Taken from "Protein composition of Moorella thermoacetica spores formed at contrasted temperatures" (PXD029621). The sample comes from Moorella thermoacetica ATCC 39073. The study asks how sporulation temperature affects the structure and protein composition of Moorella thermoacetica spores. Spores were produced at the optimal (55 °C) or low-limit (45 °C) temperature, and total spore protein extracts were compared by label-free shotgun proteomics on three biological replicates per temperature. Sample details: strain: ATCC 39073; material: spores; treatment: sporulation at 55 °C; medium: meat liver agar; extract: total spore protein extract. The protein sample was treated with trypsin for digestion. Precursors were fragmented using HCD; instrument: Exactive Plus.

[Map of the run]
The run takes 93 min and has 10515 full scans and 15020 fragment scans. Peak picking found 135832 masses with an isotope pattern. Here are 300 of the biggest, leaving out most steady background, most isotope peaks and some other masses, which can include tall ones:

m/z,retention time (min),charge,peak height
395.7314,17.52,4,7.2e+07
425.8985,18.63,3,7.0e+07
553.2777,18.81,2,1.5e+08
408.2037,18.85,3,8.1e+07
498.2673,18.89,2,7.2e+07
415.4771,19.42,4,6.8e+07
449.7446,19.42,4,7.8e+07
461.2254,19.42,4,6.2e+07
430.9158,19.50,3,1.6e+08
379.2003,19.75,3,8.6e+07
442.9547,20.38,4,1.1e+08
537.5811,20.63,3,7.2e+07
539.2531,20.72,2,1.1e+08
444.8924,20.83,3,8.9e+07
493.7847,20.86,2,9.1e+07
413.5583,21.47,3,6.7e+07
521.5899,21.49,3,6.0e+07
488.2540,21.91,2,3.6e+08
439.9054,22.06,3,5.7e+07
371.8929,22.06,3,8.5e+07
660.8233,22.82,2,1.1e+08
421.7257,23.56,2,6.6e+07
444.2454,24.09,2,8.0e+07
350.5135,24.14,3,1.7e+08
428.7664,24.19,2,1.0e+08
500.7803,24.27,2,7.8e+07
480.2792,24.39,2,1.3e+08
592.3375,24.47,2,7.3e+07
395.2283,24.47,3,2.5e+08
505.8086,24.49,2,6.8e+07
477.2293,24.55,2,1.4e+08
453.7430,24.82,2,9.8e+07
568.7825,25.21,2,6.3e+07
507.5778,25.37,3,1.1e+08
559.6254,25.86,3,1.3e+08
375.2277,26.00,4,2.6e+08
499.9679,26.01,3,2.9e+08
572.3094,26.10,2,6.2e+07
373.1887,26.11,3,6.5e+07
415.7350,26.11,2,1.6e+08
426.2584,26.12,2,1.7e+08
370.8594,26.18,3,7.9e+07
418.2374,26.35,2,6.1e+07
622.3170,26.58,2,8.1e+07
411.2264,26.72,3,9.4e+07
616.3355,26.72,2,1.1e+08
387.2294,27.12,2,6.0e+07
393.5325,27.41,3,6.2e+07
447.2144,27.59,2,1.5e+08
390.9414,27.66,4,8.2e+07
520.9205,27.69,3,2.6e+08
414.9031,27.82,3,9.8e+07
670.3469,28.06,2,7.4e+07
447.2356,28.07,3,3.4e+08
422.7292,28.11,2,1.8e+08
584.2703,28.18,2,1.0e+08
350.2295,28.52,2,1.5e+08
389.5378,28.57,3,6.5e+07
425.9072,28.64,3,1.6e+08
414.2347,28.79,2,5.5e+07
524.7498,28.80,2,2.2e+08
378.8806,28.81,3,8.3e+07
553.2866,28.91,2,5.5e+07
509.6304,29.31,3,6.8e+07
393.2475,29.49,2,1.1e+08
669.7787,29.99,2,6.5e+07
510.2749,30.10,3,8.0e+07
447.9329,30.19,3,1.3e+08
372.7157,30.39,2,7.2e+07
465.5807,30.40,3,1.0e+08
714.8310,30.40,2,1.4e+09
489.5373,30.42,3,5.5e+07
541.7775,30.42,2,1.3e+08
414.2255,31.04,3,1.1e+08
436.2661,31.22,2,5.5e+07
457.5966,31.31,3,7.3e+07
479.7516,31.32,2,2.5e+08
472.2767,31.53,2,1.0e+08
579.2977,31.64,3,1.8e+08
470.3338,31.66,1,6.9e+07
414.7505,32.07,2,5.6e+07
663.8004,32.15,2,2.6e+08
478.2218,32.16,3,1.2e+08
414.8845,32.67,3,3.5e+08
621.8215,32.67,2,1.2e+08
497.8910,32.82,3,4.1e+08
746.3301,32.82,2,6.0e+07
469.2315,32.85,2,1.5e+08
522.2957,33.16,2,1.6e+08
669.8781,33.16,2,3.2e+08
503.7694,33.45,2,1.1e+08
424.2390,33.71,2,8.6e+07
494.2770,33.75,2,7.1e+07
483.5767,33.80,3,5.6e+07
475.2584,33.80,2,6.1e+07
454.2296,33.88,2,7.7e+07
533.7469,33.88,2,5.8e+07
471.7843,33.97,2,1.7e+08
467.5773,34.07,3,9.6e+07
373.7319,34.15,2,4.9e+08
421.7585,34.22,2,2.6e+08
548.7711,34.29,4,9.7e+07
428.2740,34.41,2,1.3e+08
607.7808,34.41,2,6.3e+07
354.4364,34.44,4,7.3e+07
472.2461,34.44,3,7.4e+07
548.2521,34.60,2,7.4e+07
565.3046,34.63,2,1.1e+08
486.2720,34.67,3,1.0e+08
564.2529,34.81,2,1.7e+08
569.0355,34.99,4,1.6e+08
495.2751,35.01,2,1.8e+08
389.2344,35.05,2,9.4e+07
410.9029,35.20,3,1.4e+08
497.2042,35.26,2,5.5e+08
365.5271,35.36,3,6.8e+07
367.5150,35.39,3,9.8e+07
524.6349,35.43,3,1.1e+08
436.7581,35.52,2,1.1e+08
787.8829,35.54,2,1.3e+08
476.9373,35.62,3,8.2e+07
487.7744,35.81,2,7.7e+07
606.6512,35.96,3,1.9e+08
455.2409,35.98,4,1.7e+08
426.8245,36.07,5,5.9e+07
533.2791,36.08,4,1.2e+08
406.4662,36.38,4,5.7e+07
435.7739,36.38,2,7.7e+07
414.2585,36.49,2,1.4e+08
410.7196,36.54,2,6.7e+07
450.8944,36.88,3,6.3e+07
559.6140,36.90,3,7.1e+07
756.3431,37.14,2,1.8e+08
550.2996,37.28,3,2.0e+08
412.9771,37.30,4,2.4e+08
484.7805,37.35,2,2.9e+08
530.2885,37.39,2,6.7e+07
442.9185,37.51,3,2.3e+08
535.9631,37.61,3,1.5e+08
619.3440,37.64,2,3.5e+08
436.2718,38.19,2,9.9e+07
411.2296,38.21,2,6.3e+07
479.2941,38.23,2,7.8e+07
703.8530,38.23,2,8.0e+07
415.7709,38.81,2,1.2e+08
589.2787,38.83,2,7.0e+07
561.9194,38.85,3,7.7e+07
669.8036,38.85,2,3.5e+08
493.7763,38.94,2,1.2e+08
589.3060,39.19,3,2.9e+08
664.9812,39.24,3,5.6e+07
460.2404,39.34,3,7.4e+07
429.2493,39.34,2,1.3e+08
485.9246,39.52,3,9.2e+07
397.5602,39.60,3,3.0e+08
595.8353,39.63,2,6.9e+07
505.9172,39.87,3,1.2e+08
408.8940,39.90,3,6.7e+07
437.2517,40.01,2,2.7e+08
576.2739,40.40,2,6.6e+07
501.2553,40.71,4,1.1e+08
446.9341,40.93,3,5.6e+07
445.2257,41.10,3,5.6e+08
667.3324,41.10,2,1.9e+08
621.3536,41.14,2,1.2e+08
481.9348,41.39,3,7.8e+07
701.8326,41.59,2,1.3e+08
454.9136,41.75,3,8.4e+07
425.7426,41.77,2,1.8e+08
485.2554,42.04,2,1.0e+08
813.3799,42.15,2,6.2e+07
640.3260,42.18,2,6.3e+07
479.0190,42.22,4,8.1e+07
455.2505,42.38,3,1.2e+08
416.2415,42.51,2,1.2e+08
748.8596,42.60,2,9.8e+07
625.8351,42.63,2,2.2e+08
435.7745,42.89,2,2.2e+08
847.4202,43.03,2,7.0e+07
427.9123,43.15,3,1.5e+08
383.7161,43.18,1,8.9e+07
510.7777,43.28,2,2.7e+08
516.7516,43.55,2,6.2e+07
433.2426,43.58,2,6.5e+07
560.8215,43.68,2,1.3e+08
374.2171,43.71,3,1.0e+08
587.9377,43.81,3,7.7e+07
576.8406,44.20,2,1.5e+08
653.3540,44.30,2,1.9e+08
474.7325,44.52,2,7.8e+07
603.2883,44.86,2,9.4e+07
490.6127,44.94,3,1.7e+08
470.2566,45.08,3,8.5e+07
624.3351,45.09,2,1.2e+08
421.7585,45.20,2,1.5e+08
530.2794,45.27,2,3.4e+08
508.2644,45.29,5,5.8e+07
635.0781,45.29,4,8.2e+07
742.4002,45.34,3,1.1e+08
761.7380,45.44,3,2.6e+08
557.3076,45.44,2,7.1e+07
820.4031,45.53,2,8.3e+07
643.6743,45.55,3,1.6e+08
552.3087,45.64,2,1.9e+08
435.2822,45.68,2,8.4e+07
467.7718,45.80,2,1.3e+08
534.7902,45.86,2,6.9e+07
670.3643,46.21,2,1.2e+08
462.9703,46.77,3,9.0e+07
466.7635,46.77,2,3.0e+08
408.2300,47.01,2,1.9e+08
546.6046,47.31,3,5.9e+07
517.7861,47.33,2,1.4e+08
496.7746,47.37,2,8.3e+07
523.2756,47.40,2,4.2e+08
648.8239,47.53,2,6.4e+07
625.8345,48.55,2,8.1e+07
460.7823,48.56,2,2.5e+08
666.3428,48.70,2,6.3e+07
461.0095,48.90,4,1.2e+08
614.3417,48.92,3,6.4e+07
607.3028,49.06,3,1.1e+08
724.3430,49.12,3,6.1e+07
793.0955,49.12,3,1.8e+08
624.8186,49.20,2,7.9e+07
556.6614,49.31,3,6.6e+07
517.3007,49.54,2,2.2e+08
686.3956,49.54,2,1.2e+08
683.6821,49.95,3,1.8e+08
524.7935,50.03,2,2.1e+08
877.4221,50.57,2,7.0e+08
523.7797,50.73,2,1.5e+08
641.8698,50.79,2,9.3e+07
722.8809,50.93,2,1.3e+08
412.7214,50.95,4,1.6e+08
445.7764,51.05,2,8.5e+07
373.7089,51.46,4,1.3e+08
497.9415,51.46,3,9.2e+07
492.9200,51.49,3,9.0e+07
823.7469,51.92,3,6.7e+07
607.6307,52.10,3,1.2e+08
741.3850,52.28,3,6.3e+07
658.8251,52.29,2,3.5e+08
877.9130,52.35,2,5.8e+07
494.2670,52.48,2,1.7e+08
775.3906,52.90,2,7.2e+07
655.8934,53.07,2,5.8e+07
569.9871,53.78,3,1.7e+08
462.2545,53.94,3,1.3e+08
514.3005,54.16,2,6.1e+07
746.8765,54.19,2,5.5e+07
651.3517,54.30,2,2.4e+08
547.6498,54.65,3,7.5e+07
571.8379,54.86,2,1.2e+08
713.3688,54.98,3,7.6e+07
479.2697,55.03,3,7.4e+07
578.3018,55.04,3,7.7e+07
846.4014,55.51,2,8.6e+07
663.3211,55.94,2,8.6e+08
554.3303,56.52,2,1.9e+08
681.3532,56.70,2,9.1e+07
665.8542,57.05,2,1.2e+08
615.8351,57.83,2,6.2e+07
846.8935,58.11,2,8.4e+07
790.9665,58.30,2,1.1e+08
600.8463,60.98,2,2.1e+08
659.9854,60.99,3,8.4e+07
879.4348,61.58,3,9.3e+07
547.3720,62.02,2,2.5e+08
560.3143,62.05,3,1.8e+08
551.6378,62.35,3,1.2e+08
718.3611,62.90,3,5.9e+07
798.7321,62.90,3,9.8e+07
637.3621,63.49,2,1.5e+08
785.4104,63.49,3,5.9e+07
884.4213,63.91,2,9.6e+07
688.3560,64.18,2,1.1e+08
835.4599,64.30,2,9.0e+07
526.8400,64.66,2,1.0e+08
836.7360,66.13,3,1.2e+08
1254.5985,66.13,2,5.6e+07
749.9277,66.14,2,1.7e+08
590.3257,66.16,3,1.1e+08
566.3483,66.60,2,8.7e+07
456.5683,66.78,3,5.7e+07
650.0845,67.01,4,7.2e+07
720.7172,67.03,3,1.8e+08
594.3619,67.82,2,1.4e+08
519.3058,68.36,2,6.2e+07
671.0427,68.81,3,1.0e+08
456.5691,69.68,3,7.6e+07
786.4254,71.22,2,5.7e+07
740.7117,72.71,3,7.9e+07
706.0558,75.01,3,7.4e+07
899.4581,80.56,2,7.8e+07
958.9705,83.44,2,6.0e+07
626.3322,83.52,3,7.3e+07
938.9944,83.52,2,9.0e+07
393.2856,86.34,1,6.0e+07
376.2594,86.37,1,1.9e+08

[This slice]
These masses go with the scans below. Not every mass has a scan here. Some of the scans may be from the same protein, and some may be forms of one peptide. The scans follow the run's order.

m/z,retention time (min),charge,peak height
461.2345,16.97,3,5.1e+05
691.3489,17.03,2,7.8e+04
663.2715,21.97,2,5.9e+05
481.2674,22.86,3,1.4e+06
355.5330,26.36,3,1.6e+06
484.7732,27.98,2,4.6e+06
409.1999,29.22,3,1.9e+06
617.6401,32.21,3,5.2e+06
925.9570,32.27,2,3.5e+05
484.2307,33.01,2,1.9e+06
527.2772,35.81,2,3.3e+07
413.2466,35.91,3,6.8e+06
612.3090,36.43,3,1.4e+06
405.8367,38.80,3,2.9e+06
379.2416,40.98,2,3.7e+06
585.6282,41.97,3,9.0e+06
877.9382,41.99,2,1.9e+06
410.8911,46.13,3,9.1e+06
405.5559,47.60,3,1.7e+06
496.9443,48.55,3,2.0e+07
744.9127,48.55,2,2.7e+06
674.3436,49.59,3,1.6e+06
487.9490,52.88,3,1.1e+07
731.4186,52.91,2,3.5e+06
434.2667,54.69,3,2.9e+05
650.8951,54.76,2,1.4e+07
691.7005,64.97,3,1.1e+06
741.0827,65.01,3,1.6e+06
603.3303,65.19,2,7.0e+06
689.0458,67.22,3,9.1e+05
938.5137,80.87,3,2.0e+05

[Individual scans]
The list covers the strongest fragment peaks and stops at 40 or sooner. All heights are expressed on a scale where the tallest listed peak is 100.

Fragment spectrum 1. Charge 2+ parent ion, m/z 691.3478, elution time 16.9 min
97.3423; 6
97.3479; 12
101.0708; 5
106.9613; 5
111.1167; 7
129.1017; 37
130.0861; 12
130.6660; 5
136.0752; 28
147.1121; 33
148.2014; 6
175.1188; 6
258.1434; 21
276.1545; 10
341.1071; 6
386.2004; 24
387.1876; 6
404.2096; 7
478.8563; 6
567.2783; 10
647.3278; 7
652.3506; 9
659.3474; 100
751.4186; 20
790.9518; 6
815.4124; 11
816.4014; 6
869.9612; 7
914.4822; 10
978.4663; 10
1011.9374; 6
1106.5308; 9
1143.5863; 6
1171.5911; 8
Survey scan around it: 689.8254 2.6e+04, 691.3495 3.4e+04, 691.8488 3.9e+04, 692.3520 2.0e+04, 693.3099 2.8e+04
Top candidate: IRNANM[Oxidation]VYQEK (prob. 0.90)
Source protein: Small ribosomal subunit protein uS8 (rpsH, Q2RFR1)
Fragment annotation: 101.0708 (Imm-Q); 129.1017 (y1-H2O); 130.0861 (y1-NH3); 136.0752 (Imm-Y); 147.1121 (y1); 258.1434 (y2-H2O); 276.1545 (y2); 386.2004 (y3-H2O); 387.1876 (y3-NH3); 404.2096 (y3); 567.2783 (y4); 652.3506 (b6-CH4SO); 659.3474 (p-CH4SO^2); 751.4186 (b7-CH4SO); 815.4124 (b7); 914.4822 (b8-CH4SO); 978.4663 (b8); 1106.5308 (b9)

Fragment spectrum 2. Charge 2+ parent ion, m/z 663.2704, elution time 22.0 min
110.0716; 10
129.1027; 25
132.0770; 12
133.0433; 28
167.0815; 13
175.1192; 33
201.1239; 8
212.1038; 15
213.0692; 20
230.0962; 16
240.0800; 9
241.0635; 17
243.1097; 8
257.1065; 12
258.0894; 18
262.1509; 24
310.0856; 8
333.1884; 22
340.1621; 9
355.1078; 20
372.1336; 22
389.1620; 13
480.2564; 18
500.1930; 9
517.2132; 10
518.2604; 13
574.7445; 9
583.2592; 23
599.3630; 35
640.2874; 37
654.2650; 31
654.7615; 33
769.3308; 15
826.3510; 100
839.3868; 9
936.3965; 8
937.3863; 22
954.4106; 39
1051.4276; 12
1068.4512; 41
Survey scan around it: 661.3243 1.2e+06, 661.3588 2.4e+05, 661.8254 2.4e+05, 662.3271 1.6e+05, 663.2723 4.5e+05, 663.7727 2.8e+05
Top candidate: C[Carbamidomethyl]PNQGEC[Carbamidomethyl]FASR (prob. 0.99)
Source protein: Lipoyl synthase (lipA, Q2RHM6)
Fragment annotation: 133.0433 (a1); 175.1192 (y1); 212.1038 (int PN); 230.0962 (a2); 240.0800 (b2-H2O); 243.1097 (int NQ); 258.0894 (b2); 262.1509 (y2); 333.1884 (y3); 340.1621 (int PNQ); 355.1078 (b3-NH3); 372.1336 (b3); 480.2564 (y4); 500.1930 (b4); 574.7445 (y10-NH3^2); 583.2592 (y10^2); 640.2874 (y5); 654.2650 (p-H2O^2); 654.7615 (p-NH3^2); 769.3308 (y6); 826.3510 (y7); 936.3965 (y8-H2O); 937.3863 (y8-NH3); 954.4106 (y8); 1051.4276 (y9-NH3); 1068.4512 (y9)

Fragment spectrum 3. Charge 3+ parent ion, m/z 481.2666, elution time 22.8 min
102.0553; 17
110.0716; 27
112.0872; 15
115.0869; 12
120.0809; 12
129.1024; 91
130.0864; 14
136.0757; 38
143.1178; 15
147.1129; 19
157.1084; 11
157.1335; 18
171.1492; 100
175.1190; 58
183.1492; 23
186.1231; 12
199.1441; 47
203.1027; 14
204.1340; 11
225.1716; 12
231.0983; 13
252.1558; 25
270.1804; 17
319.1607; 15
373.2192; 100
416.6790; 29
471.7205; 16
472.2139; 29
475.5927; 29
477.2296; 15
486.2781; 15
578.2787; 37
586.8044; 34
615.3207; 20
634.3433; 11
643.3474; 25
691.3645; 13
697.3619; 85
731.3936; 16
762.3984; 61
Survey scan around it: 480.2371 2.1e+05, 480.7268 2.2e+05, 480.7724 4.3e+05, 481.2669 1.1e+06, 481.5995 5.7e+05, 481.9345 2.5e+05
Top candidate: RLPASGDIEATRR (prob. 0.90)
Source protein: Lipoyl synthase (lipA, Q2RHM6)
Fragment annotation: 102.0553 (Imm-E); 112.0872 (Imm-R-NH3); 157.1084 (y1-H2O); 175.1190 (y1); 252.1558 (y4^2); 373.2192 (y6^2); 475.5927 (p-NH3^3); 486.2781 (y4-NH3); 586.8044 (y11^2); 615.3207 (y5-NH3); 634.3433 (b12^2); 643.3474 (y12^2); 697.3619 (b7)

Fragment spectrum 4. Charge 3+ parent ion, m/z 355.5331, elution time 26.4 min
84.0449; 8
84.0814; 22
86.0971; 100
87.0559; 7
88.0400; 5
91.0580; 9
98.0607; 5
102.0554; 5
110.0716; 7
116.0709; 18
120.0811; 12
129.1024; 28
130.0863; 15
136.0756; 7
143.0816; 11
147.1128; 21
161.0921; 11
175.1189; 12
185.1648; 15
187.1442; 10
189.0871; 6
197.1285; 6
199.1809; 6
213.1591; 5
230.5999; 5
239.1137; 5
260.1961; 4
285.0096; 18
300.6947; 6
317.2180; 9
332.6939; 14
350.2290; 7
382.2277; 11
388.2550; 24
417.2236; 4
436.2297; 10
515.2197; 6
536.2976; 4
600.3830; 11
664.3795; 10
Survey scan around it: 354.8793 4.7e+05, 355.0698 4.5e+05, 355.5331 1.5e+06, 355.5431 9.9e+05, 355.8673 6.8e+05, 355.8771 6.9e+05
Top candidate: NQHSPLAGLK (prob. 0.90)
Source protein: Branched chain amino acid: 2-keto-4-methylthiobutyrate aminotransferase (Moth_2109, Q2RGN8)
Fragment annotation: 84.0449 (Imm-Q-NH3); 84.0814 (Imm-K-NH3); 86.0971 (Imm-L/I); 87.0559 (a1); 110.0716 (Imm-H); 129.1024 (y1-H2O); 130.0863 (y1-NH3); 147.1128 (y1); 260.1961 (y2); 317.2180 (y3); 388.2550 (y4)

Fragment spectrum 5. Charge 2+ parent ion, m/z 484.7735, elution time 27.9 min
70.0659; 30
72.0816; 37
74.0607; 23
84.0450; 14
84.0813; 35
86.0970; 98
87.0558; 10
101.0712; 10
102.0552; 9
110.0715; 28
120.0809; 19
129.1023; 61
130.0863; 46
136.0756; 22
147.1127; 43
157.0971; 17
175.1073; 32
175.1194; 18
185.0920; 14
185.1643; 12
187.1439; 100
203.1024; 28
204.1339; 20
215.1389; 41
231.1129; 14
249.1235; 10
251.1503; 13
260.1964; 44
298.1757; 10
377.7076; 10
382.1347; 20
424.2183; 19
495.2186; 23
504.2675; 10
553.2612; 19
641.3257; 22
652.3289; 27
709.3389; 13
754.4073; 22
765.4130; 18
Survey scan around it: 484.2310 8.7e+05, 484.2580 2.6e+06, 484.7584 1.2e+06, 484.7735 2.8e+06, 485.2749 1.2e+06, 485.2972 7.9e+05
Top candidate: TLLHEDLK (prob. 0.99)
Source protein: Small ribosomal subunit protein uS3 (rpsC, Q2RFQ3)
Fragment annotation: 74.0607 (a1); 84.0450 (Imm-E-H2O); 84.0813 (Imm-K-NH3); 86.0970 (Imm-L/I); 102.0552 (Imm-E); 110.0715 (Imm-H); 129.1023 (y1-H2O); 130.0863 (y1-NH3); 147.1127 (y1); 187.1439 (a2); 215.1389 (b2); 251.1503 (int LH); 260.1964 (y2); 377.7076 (y6^2); 382.1347 (int HED); 495.2186 (int LHED); 504.2675 (y4); 641.3257 (y5); 754.4073 (y6)
Probable second peptide in the scan: TTIVEGYGK/2 at m/z 484.26, with 203.1024 (b2); 204.1339 (y2); 424.2183 (y4); 553.2612 (y5); 652.3289 (y6); 765.4130 (y7)

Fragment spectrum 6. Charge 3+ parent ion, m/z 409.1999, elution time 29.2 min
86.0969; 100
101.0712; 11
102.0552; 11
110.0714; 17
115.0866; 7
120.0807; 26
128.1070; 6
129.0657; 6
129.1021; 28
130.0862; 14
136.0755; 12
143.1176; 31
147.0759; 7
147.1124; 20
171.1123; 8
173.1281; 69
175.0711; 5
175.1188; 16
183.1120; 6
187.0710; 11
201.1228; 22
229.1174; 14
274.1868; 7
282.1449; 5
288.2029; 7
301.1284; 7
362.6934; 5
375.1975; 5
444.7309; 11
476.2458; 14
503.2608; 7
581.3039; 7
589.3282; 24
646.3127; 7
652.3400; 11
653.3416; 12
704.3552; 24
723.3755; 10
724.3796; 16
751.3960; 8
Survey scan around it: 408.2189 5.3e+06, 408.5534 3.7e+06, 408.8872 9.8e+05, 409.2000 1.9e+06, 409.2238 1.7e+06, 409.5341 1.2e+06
Top candidate: SSYHAAEFSVK (prob. 0.90)
Source protein: Lipoyl synthase (lipA, Q2RHM6)
Fragment annotation: 102.0552 (Imm-E); 110.0714 (Imm-H); 120.0807 (Imm-F); 129.1021 (y1-H2O); 130.0862 (y1-NH3); 136.0755 (Imm-Y); 147.0759 (a2); 147.1124 (y1); 175.0711 (b2); 444.7309 (y8^2); 751.3960 (y7)

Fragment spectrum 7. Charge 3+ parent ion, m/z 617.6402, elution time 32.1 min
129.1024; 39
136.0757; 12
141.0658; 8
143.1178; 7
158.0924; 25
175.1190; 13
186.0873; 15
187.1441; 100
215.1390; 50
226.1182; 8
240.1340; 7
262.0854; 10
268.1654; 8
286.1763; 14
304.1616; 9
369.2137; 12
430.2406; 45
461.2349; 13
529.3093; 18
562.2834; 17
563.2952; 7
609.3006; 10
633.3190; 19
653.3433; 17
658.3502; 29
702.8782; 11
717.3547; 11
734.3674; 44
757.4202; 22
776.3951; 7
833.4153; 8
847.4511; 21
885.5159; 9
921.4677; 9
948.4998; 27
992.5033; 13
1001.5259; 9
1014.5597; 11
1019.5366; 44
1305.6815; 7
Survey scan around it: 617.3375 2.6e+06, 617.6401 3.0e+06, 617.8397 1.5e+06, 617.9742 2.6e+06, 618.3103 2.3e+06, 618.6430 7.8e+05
Top candidate: NANM[Oxidation]VYQEKVEVPASR (prob. 0.99)
Source protein: Small ribosomal subunit protein uS8 (rpsH, Q2RFR1)
Fragment annotation: 136.0757 (Imm-Y); 158.0924 (a2); 175.1190 (y1); 186.0873 (b2); 268.1654 (int VPA); 430.2406 (y4); 529.3093 (y5); 563.2952 (y10-NH3^2); 653.3433 (y11^2); 658.3502 (y6); 702.8782 (y12^2); 757.4202 (y7); 776.3951 (y13^2); 833.4153 (y14^2); 885.5159 (y8); 1014.5597 (y9); 1305.6815 (y11)
Probable second peptide in the scan: TLATLTATGQEK/2 at m/z 617.34, with 215.1390 (b2); 286.1763 (b3); 461.2349 (y4); 562.2834 (y5); 633.3190 (y6); 734.3674 (y7); 847.4511 (y8); 948.4998 (y9); 1019.5366 (y10)

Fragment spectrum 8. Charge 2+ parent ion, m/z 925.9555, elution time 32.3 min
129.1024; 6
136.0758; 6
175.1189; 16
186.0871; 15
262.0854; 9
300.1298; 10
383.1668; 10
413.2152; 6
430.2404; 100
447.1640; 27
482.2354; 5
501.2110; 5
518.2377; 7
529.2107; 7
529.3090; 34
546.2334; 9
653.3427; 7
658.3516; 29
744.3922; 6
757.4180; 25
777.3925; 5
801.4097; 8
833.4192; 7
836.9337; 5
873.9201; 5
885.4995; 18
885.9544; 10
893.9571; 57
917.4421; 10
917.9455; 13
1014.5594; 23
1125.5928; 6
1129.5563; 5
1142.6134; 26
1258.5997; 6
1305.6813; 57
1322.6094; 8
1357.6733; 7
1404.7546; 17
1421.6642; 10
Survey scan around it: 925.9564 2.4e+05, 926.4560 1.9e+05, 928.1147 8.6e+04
The same neutral mass as scan 7, in a different charge state and at about the same time. Recurring here: scan 7's y4, y5, y6, y7, y9, y11, y11^2 and y14^2.
Top candidate: NANM[Oxidation]VYQEKVEVPASR (prob. 0.99)
Source protein: Small ribosomal subunit protein uS8 (rpsH, Q2RFR1)
Fragment annotation: 136.0758 (Imm-Y); 175.1189 (y1); 186.0871 (b2); 262.0854 (int NM[Oxidation]); 300.1298 (b3); 383.1668 (b4-CH4SO); 413.2152 (y4-NH3); 430.2404 (y4); 447.1640 (b4); 482.2354 (b5-CH4SO); 518.2377 (a5); 529.2107 (b5-NH3); 529.3090 (y5); 546.2334 (b5); 653.3427 (y11^2); 658.3516 (y6); 757.4180 (y7); 833.4192 (y14^2); 893.9571 (p-CH4SO^2); 917.4421 (p-NH3^2); 917.9455 (p-NH3^2 iso1); 1014.5594 (y9); 1125.5928 (y10-NH3); 1129.5563 (b10-CH4SO); 1142.6134 (y10); 1258.5997 (b11-CH4SO); 1305.6813 (y11); 1322.6094 (b11); 1357.6733 (b12-CH4SO); 1404.7546 (y12); 1421.6642 (b12)

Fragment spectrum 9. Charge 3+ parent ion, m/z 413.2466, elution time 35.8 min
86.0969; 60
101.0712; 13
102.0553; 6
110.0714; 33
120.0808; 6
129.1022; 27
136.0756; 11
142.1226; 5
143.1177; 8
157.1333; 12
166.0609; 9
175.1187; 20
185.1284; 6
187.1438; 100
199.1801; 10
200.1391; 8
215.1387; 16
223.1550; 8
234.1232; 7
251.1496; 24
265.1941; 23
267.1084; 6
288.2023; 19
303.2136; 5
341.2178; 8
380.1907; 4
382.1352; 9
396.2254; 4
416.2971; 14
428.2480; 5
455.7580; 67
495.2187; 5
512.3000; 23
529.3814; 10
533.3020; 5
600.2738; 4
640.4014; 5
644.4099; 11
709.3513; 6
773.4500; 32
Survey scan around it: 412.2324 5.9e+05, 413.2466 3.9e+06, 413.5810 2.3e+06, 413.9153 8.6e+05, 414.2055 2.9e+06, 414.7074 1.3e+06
Relative to scan 5, the neutral mass is about 269.19 Da heavier. Recurring here: scan 5's b2. Shifted by that mass, divided by the ion's charge: scan 5's y1 to 416.2971 (y3 here), y2 to 529.3814 (y4 here), y4 to 773.4500 (y6 here), y6^2 to 512.3000 (y8^2 here).
Top candidate: TLLHEDLKIR (prob. 0.99)
Source protein: Small ribosomal subunit protein uS3 (rpsC, Q2RFQ3)
Fragment annotation: 86.0969 (Imm-L/I); 102.0553 (Imm-E); 110.0714 (Imm-H); 175.1187 (y1); 187.1438 (a2); 200.1391 (y3-NH3^2); 215.1387 (b2); 223.1550 (int LH-CO); 251.1496 (int LH); 265.1941 (y4^2); 267.1084 (int HE); 288.2023 (y2); 380.1907 (int LHE); 382.1352 (int HED); 416.2971 (y3); 455.7580 (y7^2); 495.2187 (int LHED); 512.3000 (y8^2); 529.3814 (y4); 644.4099 (y5); 709.3513 (b6); 773.4500 (y6)

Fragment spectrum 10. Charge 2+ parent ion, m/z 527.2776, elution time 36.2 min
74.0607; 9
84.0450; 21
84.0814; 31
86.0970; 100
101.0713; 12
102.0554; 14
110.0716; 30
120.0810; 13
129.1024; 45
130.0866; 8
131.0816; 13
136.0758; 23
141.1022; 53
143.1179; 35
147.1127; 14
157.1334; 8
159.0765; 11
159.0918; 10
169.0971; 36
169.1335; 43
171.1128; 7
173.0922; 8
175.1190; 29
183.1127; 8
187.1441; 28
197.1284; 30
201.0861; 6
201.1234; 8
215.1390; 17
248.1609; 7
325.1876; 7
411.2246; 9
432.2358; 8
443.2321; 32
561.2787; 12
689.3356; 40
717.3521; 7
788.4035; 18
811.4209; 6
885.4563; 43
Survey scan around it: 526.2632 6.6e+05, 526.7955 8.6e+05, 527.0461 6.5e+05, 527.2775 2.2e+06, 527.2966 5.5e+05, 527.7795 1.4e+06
Top candidate: ELDATIYTK (prob. 0.99)
Source protein: Lipoyl synthase (lipA, Q2RHM6)
Fragment annotation: 74.0607 (Imm-T); 84.0450 (Imm-E-H2O); 84.0814 (Imm-K-NH3); 86.0970 (Imm-L/I); 102.0554 (a1); 129.1024 (y1-H2O); 130.0866 (y1-NH3); 136.0758 (Imm-Y); 147.1127 (y1); 215.1390 (a2); 248.1609 (y2); 411.2246 (y3); 811.4209 (y7)

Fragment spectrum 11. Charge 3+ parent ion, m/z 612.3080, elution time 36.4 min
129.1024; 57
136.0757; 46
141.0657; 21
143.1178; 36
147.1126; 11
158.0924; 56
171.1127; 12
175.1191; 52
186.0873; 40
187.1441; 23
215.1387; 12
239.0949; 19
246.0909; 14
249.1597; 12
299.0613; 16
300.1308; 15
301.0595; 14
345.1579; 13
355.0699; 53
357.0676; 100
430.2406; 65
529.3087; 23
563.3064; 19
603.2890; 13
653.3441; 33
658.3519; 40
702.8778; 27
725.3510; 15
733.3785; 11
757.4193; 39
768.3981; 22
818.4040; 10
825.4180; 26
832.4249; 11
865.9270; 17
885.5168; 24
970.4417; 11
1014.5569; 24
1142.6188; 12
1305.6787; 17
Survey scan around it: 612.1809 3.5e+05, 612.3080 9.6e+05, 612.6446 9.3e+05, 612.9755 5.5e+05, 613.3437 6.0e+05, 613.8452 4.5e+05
Against scan 8, this peptide measures about 15.99 Da lighter. Shared peaks include scan 8's y4, y5, y6, y7, y9, y10, y11 and y11^2. Moved by the same mass, divided by the ion's charge: scan 8's y14^2 to 825.4180.
Top candidate: NANMVYQEKVEVPASR (prob. 0.99)
Source protein: Small ribosomal subunit protein uS8 (rpsH, Q2RFR1)
Fragment annotation: 136.0757 (Imm-Y); 158.0924 (a2); 175.1191 (y1); 186.0873 (b2); 246.0909 (int NM); 300.1308 (b3); 345.1579 (int NMV); 430.2406 (y4); 529.3087 (y5); 653.3441 (y11^2); 658.3519 (y6); 702.8778 (y12^2); 757.4193 (y7); 768.3981 (y13^2); 825.4180 (y14^2); 885.5168 (y8); 1014.5569 (y9); 1142.6188 (y10); 1305.6787 (y11)

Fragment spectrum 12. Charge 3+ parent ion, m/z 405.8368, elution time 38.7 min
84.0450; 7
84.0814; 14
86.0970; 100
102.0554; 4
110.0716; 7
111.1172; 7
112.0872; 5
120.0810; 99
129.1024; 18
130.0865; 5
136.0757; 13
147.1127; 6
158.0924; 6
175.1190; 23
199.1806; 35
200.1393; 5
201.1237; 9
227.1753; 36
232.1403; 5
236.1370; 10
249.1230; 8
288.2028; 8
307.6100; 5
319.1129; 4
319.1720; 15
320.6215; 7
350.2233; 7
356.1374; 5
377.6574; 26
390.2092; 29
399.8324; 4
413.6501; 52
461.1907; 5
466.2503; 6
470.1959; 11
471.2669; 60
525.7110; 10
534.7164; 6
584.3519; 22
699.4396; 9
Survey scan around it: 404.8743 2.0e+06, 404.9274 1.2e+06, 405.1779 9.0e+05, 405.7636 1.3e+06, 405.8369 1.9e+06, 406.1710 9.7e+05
Top candidate: unknown

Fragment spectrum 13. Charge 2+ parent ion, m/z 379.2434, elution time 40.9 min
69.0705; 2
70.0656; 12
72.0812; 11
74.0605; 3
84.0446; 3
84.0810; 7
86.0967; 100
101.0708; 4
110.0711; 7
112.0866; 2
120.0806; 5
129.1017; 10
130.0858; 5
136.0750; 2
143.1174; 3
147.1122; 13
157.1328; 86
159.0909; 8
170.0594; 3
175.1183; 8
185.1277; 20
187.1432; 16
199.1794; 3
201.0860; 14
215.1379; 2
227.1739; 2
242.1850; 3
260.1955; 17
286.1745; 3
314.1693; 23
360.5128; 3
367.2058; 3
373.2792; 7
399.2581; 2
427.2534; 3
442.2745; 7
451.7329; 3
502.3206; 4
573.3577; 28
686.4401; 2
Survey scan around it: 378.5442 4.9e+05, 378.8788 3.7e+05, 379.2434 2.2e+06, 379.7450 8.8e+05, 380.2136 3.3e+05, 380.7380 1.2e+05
Top candidate: ALAEILK (prob. 0.99)
Source protein: Small ribosomal subunit protein uS8 (rpsH, Q2RFR1)
Fragment annotation: 84.0446 (Imm-E-H2O); 84.0810 (Imm-K-NH3); 86.0967 (Imm-L/I); 129.1017 (y1-H2O); 130.0858 (y1-NH3); 147.1122 (y1); 157.1328 (a2); 185.1277 (b2); 199.1794 (int IL-CO); 201.0860 (int AE); 227.1739 (int IL); 242.1850 (y2-H2O); 260.1955 (y2); 314.1693 (int LAE); 373.2792 (y3); 427.2534 (int LAEI); 502.3206 (y4); 573.3577 (y5); 686.4401 (y6)

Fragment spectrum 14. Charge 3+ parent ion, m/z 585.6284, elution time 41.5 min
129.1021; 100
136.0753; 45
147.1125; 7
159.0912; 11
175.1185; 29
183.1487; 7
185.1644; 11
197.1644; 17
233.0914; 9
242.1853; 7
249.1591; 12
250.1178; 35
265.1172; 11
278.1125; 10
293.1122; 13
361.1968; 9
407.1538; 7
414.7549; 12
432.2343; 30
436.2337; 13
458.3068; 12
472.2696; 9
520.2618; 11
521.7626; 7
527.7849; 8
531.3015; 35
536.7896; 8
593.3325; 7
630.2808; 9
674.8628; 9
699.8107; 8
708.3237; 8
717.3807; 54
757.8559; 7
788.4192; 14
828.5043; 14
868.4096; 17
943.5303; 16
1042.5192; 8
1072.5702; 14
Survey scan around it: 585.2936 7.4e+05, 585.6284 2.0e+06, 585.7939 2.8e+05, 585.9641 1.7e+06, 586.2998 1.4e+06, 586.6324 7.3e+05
Top candidate: NYEYIEDNKQGILR (prob. 0.99)
Source protein: Small ribosomal subunit protein uS8 (rpsH, Q2RFR1)
Fragment annotation: 136.0753 (Imm-Y); 175.1185 (y1); 250.1178 (a2); 278.1125 (b2); 407.1538 (b3); 414.7549 (y7^2); 458.3068 (y4); 472.2696 (y8^2); 527.7849 (y9-H2O^2); 536.7896 (y9^2); 593.3325 (y10^2); 674.8628 (y11^2); 828.5043 (y7); 943.5303 (y8); 1072.5702 (y9)

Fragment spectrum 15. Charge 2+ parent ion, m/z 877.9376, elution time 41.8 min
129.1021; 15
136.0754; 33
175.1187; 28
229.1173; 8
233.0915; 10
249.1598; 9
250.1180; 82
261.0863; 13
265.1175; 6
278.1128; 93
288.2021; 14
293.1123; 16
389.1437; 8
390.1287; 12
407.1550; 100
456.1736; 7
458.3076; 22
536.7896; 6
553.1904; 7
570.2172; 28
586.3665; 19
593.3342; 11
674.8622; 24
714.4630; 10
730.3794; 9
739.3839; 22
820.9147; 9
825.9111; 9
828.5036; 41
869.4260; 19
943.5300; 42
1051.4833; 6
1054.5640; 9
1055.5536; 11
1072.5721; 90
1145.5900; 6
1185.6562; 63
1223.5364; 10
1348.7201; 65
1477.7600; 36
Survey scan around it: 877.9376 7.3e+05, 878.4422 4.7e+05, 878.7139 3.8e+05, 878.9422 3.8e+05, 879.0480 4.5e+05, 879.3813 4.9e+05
The same neutral mass as scan 14, in a different charge state and at about the same time. Recurring here: that scan's y1, y4, y7, y8, y9, y9^2, y10^2 and y11^2.
Top candidate: NYEYIEDNKQGILR (prob. 0.99)
Source protein: Small ribosomal subunit protein uS8 (rpsH, Q2RFR1)
Fragment annotation: 136.0754 (Imm-Y); 175.1187 (y1); 250.1180 (a2); 261.0863 (b2-NH3); 265.1175 (int YE-CO); 278.1128 (b2); 288.2021 (y2); 293.1123 (int YE); 389.1437 (b3-H2O); 390.1287 (b3-NH3); 407.1550 (b3); 456.1736 (int YEY); 458.3076 (y4); 536.7896 (y9^2); 553.1904 (b4-NH3); 570.2172 (b4); 586.3665 (y5); 593.3342 (y10^2); 674.8622 (y11^2); 714.4630 (y6); 730.3794 (y12-H2O^2); 739.3839 (y12^2); 820.9147 (y13^2); 828.5036 (y7); 869.4260 (p-NH3^2); 943.5300 (y8); 1054.5640 (y9-H2O); 1055.5536 (y9-NH3); 1072.5721 (y9); 1185.6562 (y10); 1348.7201 (y11); 1477.7600 (y12)

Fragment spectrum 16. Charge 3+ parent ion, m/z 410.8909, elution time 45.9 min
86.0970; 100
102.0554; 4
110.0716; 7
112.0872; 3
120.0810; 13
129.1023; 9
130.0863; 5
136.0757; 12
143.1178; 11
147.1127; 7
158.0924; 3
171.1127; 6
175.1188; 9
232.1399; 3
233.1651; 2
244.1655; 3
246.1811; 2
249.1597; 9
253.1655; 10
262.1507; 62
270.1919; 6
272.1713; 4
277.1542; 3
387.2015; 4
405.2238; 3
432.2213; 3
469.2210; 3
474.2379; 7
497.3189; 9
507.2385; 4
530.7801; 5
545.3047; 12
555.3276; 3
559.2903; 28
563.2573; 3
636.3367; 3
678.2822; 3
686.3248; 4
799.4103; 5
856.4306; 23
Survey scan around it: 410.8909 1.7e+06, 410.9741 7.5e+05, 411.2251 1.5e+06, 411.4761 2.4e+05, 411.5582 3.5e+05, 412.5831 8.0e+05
Top candidate: LGIIRDWDSR (prob. 0.99)
Source protein: Small ribosomal subunit protein uS3 (rpsC, Q2RFQ3)
Fragment annotation: 86.0970 (Imm-L/I); 112.0872 (Imm-R-NH3); 143.1178 (a2); 158.0924 (y1-NH3); 171.1127 (b2); 175.1188 (y1); 262.1507 (y2); 270.1919 (int IR); 474.2379 (y7^2); 530.7801 (y8^2); 559.2903 (y9^2); 563.2573 (y4); 678.2822 (y5)

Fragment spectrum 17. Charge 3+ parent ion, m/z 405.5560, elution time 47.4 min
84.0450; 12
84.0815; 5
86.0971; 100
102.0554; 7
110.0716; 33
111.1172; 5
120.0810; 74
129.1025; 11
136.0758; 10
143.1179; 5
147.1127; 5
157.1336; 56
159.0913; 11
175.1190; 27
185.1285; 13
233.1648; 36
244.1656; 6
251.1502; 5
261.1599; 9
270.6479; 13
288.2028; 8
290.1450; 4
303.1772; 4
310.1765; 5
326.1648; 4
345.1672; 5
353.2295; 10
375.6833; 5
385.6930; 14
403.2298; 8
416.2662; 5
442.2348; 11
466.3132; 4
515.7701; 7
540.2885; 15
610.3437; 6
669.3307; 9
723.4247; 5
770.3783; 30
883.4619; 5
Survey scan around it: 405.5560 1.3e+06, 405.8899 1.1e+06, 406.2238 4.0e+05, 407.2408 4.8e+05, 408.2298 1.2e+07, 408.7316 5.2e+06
Top candidate: ALFLTEHLDR (prob. 0.99)
Source protein: Branched chain amino acid: 2-keto-4-methylthiobutyrate aminotransferase (Moth_2109, Q2RGN8)
Fragment annotation: 84.0450 (Imm-E-H2O); 86.0971 (Imm-L/I); 102.0554 (Imm-E); 110.0716 (Imm-H); 120.0810 (Imm-F); 157.1336 (a2); 175.1190 (y1); 185.1285 (b2); 233.1648 (int LF-CO); 251.1502 (int HL); 261.1599 (int LF); 270.6479 (y4^2); 290.1450 (y2); 326.1648 (y5-H2O^2); 385.6930 (y6^2); 403.2298 (y3); 442.2348 (y7^2); 515.7701 (y8^2); 540.2885 (y4); 669.3307 (y5); 770.3783 (y6); 883.4619 (y7)

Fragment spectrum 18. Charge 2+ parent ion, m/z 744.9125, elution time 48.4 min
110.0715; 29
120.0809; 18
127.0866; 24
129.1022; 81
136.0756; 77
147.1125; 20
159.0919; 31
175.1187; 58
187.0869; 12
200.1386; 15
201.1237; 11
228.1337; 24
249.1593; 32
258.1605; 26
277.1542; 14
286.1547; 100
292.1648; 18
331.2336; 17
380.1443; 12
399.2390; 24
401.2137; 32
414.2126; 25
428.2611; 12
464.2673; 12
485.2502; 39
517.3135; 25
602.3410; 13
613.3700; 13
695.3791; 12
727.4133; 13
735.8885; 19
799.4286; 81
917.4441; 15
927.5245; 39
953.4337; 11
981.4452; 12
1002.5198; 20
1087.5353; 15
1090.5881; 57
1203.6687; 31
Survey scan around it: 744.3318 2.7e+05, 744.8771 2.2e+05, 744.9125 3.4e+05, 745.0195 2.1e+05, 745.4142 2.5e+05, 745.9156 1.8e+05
Top candidate: VWIYKGEVLPER (prob. 0.99)
Source protein: Small ribosomal subunit protein uS3 (rpsC, Q2RFQ3)
Fragment annotation: 136.0756 (Imm-Y); 159.0919 (Imm-W); 175.1187 (y1); 249.1593 (int IY-CO); 258.1605 (a2); 277.1542 (int IY); 286.1547 (b2); 292.1648 (int YK); 399.2390 (b3); 401.2137 (y3); 464.2673 (y8^2); 602.3410 (y10^2); 613.3700 (y5); 695.3791 (y11^2); 799.4286 (y7); 927.5245 (y8); 1090.5881 (y9); 1203.6687 (y10)

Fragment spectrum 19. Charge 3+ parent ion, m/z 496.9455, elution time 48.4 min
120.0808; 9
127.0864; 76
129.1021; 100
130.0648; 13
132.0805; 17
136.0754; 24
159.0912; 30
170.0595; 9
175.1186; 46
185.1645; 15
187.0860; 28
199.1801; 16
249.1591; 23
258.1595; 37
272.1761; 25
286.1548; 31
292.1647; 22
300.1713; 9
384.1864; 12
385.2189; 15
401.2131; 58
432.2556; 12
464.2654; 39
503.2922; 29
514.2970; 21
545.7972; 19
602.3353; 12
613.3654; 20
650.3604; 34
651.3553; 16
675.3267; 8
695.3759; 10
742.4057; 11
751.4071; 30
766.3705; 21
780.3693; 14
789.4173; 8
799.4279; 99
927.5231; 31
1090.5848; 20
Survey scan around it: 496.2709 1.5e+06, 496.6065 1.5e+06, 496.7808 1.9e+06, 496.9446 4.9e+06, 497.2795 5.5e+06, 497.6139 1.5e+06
The same neutral mass as scan 18, at another charge and at about the same time. Recurring here: that scan's y3, y5, y7, y8, y8^2, y9, y10^2 and y11^2.
Top candidate: VWIYKGEVLPER (prob. 0.99)
Source protein: Small ribosomal subunit protein uS3 (rpsC, Q2RFQ3)
Fragment annotation: 136.0754 (Imm-Y); 159.0912 (Imm-W); 175.1186 (y1); 258.1595 (a2); 272.1761 (int WI-CO); 286.1548 (b2); 292.1647 (int YK); 300.1713 (int WI); 384.1864 (y3-NH3); 401.2131 (y3); 464.2654 (y8^2); 514.2970 (y4); 545.7972 (y9^2); 602.3353 (y10^2); 613.3654 (y5); 695.3759 (y11^2); 742.4057 (y6); 799.4279 (y7); 927.5231 (y8); 1090.5848 (y9)

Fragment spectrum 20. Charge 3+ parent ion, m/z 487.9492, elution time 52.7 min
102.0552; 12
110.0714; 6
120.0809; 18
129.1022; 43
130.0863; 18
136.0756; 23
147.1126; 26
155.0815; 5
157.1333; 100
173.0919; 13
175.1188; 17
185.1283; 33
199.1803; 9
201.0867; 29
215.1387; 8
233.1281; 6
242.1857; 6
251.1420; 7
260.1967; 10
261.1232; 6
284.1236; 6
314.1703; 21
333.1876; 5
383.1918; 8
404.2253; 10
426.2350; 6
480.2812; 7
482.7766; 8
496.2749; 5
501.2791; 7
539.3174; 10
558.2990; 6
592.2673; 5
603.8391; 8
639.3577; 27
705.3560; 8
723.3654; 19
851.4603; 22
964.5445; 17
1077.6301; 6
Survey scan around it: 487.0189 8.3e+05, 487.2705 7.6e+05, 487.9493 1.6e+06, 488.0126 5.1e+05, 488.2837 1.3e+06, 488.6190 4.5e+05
Relative to scan 13, the neutral mass is about 704.35 Da heavier. The peaks in common include scan 13's b2, y1 and y2. Moved by the same mass: scan 13's y3 to 1077.6301 (y9 here).
Top candidate: ALAEILKNEGYIK (prob. 0.99)
Source protein: Small ribosomal subunit protein uS8 (rpsH, Q2RFR1)
Fragment annotation: 102.0552 (Imm-E); 129.1022 (y1-H2O); 130.0863 (y1-NH3); 136.0756 (Imm-Y); 147.1126 (y1); 157.1333 (a2); 173.0919 (int AE-CO); 185.1283 (b2); 201.0867 (int AE); 242.1857 (y2-H2O); 260.1967 (y2); 314.1703 (int LAE); 426.2350 (y7^2); 480.2812 (y4); 482.7766 (y8^2); 539.3174 (y9^2); 603.8391 (y10^2); 639.3577 (y11^2); 705.3560 (y6-H2O); 723.3654 (y6); 851.4603 (y7); 964.5445 (y8); 1077.6301 (y9)

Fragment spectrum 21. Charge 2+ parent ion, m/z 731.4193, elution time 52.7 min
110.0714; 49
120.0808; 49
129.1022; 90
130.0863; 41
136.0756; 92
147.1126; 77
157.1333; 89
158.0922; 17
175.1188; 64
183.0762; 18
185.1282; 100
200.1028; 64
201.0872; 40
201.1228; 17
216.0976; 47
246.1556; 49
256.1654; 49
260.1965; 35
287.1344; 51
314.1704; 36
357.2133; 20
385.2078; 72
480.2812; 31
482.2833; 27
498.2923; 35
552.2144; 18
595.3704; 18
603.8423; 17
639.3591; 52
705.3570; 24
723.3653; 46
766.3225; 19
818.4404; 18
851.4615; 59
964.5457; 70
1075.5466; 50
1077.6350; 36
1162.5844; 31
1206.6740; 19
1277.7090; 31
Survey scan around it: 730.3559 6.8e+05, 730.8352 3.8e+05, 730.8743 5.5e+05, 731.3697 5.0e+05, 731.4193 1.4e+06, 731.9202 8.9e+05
The same neutral mass as scan 20, in a different charge state and at about the same time. Recurring here: scan 20's y2, y4, y6, y7, y8, y9, y10^2 and y11^2.
Top candidate: ALAEILKNEGYIK (prob. 0.99)
Source protein: Small ribosomal subunit protein uS8 (rpsH, Q2RFR1)
Fragment annotation: 129.1022 (y1-H2O); 130.0863 (y1-NH3); 136.0756 (Imm-Y); 147.1126 (y1); 157.1333 (a2); 183.0762 (int AE-H2O); 185.1282 (b2); 201.0872 (int AE); 256.1654 (b3); 260.1965 (y2); 314.1704 (int LAE); 357.2133 (a4); 385.2078 (b4); 480.2812 (y4); 498.2923 (b5); 603.8423 (y10^2); 639.3591 (y11^2); 705.3570 (y6-H2O); 723.3653 (y6); 851.4615 (y7); 964.5457 (y8); 1077.6350 (y9); 1206.6740 (y10); 1277.7090 (y11)

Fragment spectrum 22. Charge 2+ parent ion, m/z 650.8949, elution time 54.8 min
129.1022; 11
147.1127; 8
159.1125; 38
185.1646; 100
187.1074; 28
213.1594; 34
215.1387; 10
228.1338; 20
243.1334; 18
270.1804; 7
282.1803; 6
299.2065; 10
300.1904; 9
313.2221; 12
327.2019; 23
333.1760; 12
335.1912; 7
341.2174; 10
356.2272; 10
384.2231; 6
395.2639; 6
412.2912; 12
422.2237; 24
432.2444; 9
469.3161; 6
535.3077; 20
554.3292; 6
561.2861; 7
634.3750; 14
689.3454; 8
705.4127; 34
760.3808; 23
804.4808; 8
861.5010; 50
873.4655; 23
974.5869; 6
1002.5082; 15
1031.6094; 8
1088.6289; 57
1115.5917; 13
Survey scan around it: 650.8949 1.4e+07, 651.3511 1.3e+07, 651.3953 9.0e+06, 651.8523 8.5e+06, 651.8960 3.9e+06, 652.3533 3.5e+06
Top candidate: VLGGLGVAVISTSK (prob. 0.99)
Source protein: Small ribosomal subunit protein uS8 (rpsH, Q2RFR1)
Fragment annotation: 129.1022 (y1-H2O); 147.1127 (y1); 185.1646 (a2); 213.1594 (b2); 228.1338 (int LGG); 270.1804 (b3); 299.2065 (a4); 327.2019 (b4); 335.1912 (y3); 341.2174 (int LGGL); 422.2237 (y4); 535.3077 (y5); 634.3750 (y6); 705.4127 (y7); 804.4808 (y8); 861.5010 (y9); 974.5869 (y10); 1031.6094 (y11); 1088.6289 (y12)
Probable second peptide in the scan: SVLELAQEVGEK/2 at m/z 651.35, with 187.1074 (b2); 300.1904 (b3); 333.1760 (y3); 432.2444 (y4); 561.2861 (y5); 689.3454 (y6); 760.3808 (y7); 873.4655 (y8); 1002.5082 (y9); 1115.5917 (y10)

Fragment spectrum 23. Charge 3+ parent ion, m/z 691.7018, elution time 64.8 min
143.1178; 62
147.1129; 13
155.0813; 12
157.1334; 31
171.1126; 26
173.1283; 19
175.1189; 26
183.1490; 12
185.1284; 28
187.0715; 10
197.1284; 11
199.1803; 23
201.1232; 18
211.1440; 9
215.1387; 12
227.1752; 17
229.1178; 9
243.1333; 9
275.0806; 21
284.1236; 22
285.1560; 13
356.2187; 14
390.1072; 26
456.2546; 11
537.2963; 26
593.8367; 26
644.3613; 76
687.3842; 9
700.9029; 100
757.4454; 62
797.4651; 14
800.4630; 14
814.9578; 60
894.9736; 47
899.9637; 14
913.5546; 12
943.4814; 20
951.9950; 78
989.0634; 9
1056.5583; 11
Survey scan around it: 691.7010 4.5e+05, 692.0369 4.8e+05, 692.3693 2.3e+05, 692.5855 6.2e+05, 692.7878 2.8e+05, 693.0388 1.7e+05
Top candidate: AVNC[Carbamidomethyl]DILTIGQYLRPSPR (prob. 0.99)
Source protein: Lipoyl synthase (lipA, Q2RHM6)
Fragment annotation: 143.1178 (a2); 171.1126 (b2); 175.1189 (y1); 197.1284 (int LT-H2O); 199.1803 (int IL-CO); 201.1232 (int DI-CO); 215.1387 (int LT); 227.1752 (int IL); 229.1178 (int DI); 275.0806 (int NC[Carbamidomethyl]); 285.1560 (b3); 390.1072 (int NC[Carbamidomethyl]D); 456.2546 (y4); 537.2963 (y9^2); 593.8367 (y10^2); 644.3613 (y11^2); 700.9029 (y12^2); 757.4454 (y13^2); 814.9578 (y14^2); 894.9736 (y15^2); 943.4814 (y16-NH3^2); 951.9950 (y16^2); 1056.5583 (y9-NH3)

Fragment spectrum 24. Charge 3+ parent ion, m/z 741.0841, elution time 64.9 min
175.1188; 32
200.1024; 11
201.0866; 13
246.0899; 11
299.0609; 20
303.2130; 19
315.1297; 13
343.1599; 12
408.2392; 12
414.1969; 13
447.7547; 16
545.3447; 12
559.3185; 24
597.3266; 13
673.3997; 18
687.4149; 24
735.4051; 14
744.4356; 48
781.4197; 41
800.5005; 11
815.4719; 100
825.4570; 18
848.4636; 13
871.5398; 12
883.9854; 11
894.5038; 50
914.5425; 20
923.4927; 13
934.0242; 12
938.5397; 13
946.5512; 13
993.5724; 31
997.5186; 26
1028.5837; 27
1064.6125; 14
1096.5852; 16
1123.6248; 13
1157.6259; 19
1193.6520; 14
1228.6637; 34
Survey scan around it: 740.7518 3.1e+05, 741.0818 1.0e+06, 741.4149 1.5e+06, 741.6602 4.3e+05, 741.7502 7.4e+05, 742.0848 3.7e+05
Top candidate: KPELNAQLVAENVAAQLEKR (prob. 0.99)
Source protein: Small ribosomal subunit protein uS3 (rpsC, Q2RFQ3)
Fragment annotation: 175.1188 (y1); 200.1024 (int AQ); 201.0866 (int AE); 303.2130 (y2); 315.1297 (int AEN); 343.1599 (int ENV); 408.2392 (y7^2); 414.1969 (int VAEN); 447.7547 (b8^2); 545.3447 (y4); 597.3266 (b11^2); 673.3997 (y5); 735.4051 (p-NH3^3); 744.4356 (y6); 781.4197 (b7); 815.4719 (y7); 894.5038 (b8); 914.5425 (y8); 934.0242 (y17^2); 993.5724 (b9); 1028.5837 (y9); 1064.6125 (b10); 1157.6259 (y10); 1193.6520 (b11); 1228.6637 (y11)

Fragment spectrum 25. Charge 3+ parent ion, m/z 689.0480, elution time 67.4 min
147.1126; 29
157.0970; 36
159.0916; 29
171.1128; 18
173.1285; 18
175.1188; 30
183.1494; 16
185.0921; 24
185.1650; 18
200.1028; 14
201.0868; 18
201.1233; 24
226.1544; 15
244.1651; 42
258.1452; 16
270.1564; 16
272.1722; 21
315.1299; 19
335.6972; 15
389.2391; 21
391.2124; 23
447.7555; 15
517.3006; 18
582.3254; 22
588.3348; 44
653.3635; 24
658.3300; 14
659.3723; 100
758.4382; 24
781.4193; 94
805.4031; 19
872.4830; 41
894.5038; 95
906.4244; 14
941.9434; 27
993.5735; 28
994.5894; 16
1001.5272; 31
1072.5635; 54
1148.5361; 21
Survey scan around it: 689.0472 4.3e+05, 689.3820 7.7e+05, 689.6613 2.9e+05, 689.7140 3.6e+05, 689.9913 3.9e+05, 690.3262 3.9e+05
Relative to scan 24, the neutral mass is about 156.11 Da lighter. Shared peaks include that scan's b7, b8, b8^2 and b9. Shifted by that mass: that scan's y4 to 389.2391 (y3 here), y5 to 517.3006 (y4 here), y6 to 588.3348 (y5 here), y7 to 659.3723 (y6 here), y8 to 758.4382 (y7 here).
Top candidate: KPELNAQLVAENVAAQLEK (prob. 0.99)
Source protein: Small ribosomal subunit protein uS3 (rpsC, Q2RFQ3)
Fragment annotation: 147.1126 (y1); 171.1128 (int VA); 200.1028 (int AQ); 201.0868 (int AE); 226.1544 (b2); 258.1452 (y2-H2O); 315.1299 (int AEN); 389.2391 (y3); 391.2124 (b7^2); 447.7555 (b8^2); 517.3006 (y4); 582.3254 (b5); 588.3348 (y5); 653.3635 (b6); 659.3723 (y6); 758.4382 (y7); 781.4193 (b7); 872.4830 (y8); 894.5038 (b8); 993.5735 (b9); 1001.5272 (y9); 1072.5635 (y10)

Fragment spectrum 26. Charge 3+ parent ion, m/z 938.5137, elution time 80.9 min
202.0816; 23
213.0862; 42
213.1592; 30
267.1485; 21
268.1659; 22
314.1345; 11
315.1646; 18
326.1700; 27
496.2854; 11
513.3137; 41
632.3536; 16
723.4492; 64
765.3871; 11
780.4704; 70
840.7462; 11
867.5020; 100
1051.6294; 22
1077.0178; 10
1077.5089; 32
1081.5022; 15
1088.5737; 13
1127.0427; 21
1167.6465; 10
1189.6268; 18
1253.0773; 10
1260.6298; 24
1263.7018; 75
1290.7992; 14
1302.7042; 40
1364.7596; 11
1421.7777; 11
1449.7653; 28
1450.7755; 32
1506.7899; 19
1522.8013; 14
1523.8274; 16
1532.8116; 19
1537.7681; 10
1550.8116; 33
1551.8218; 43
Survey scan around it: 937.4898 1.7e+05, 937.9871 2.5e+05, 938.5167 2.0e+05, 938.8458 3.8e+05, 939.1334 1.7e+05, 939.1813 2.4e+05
Top candidate: SNLFIIREDTLFTPDLASGPLPGLAR (prob. 0.90)
Source protein: Branched chain amino acid: 2-keto-4-methylthiobutyrate aminotransferase (Moth_2109, Q2RGN8)
Fragment annotation: 202.0816 (b2); 213.0862 (int PD); 268.1659 (int GPL); 314.1345 (int TPD); 315.1646 (b3); 326.1700 (int PDL); 496.2854 (y5-NH3); 513.3137 (y5); 632.3536 (y13^2); 723.4492 (y7); 780.4704 (y8); 867.5020 (y9); 1051.6294 (y11); 1088.5737 (b9); 1167.6465 (y22-H2O^2); 1189.6268 (b10); 1263.7018 (y13); 1302.7042 (b11); 1364.7596 (y14); 1421.7777 (a12); 1449.7653 (b12); 1450.7755 (b12 iso1); 1532.8116 (b13-H2O); 1550.8116 (b13); 1551.8218 (b13 iso1)

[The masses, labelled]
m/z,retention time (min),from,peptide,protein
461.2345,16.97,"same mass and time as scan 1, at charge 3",IRNANM[Oxidation]VYQEK,rpsH
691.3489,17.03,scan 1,IRNANM[Oxidation]VYQEK,rpsH
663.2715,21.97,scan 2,C[Carbamidomethyl]PNQGEC[Carbamidomethyl]FASR,lipA
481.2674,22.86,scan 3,RLPASGDIEATRR,lipA
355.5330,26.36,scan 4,NQHSPLAGLK,Branched chain amino acid: 2-keto-4-methylthiobutyrate aminotransferase (Q2RGN8)
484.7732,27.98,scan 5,TLLHEDLK,rpsC
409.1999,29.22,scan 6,SSYHAAEFSVK,lipA
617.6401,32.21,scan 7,NANM[Oxidation]VYQEKVEVPASR,rpsH
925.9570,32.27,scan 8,NANM[Oxidation]VYQEKVEVPASR,rpsH
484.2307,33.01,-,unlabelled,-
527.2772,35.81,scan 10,ELDATIYTK,lipA
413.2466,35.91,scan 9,TLLHEDLKIR,rpsC
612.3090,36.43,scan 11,NANMVYQEKVEVPASR,rpsH
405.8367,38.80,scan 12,unlabelled,-
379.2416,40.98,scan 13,ALAEILK,rpsH
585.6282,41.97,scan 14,NYEYIEDNKQGILR,rpsH
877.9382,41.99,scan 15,NYEYIEDNKQGILR,rpsH
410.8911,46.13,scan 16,LGIIRDWDSR,rpsC
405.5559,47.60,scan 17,ALFLTEHLDR,Branched chain amino acid: 2-keto-4-methylthiobutyrate aminotransferase (Q2RGN8)
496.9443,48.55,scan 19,VWIYKGEVLPER,rpsC
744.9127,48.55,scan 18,VWIYKGEVLPER,rpsC
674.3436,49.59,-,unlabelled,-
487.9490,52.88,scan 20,ALAEILKNEGYIK,rpsH
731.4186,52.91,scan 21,ALAEILKNEGYIK,rpsH
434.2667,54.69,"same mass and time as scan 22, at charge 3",VLGGLGVAVISTSK,rpsH
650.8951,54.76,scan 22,VLGGLGVAVISTSK,rpsH
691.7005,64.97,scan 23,AVNC[Carbamidomethyl]DILTIGQYLRPSPR,lipA
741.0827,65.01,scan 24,KPELNAQLVAENVAAQLEKR,rpsC
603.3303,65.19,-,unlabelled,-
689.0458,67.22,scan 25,KPELNAQLVAENVAAQLEK,rpsC
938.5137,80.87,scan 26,SNLFIIREDTLFTPDLASGPLPGLAR,Branched chain amino acid: 2-keto-4-methylthiobutyrate aminotransferase (Q2RGN8)

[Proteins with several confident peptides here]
- Scans 1, 7, 8, 11, 13, 14, 15, 20, 21 and 22: 6 peptides of Small ribosomal subunit protein uS8 (rpsH, Q2RFR1). These scans cover residues 12-29, 33-59 and 95-108 of its 130 residues.
- Scans 2, 3, 6, 10 and 23: 5 peptides of Lipoyl synthase (lipA, Q2RHM6). These scans cover residues 20-32, 48-58, 197-205, 228-245 and 281-291 of its 296 residues.
- Scans 4, 17 and 26: 3 peptides of Branched chain amino acid: 2-keto-4-methylthiobutyrate aminotransferase (Moth_2109, Q2RGN8). These scans cover residues 44-53, 131-140 and 177-202 of its 277 residues.
- Scans 5, 9, 16, 18, 19, 24 and 25: 6 peptides of Small ribosomal subunit protein uS3 (rpsC, Q2RFQ3). These scans cover residues 12-21, 30-39, 107-126 and 199-210 of its 219 residues.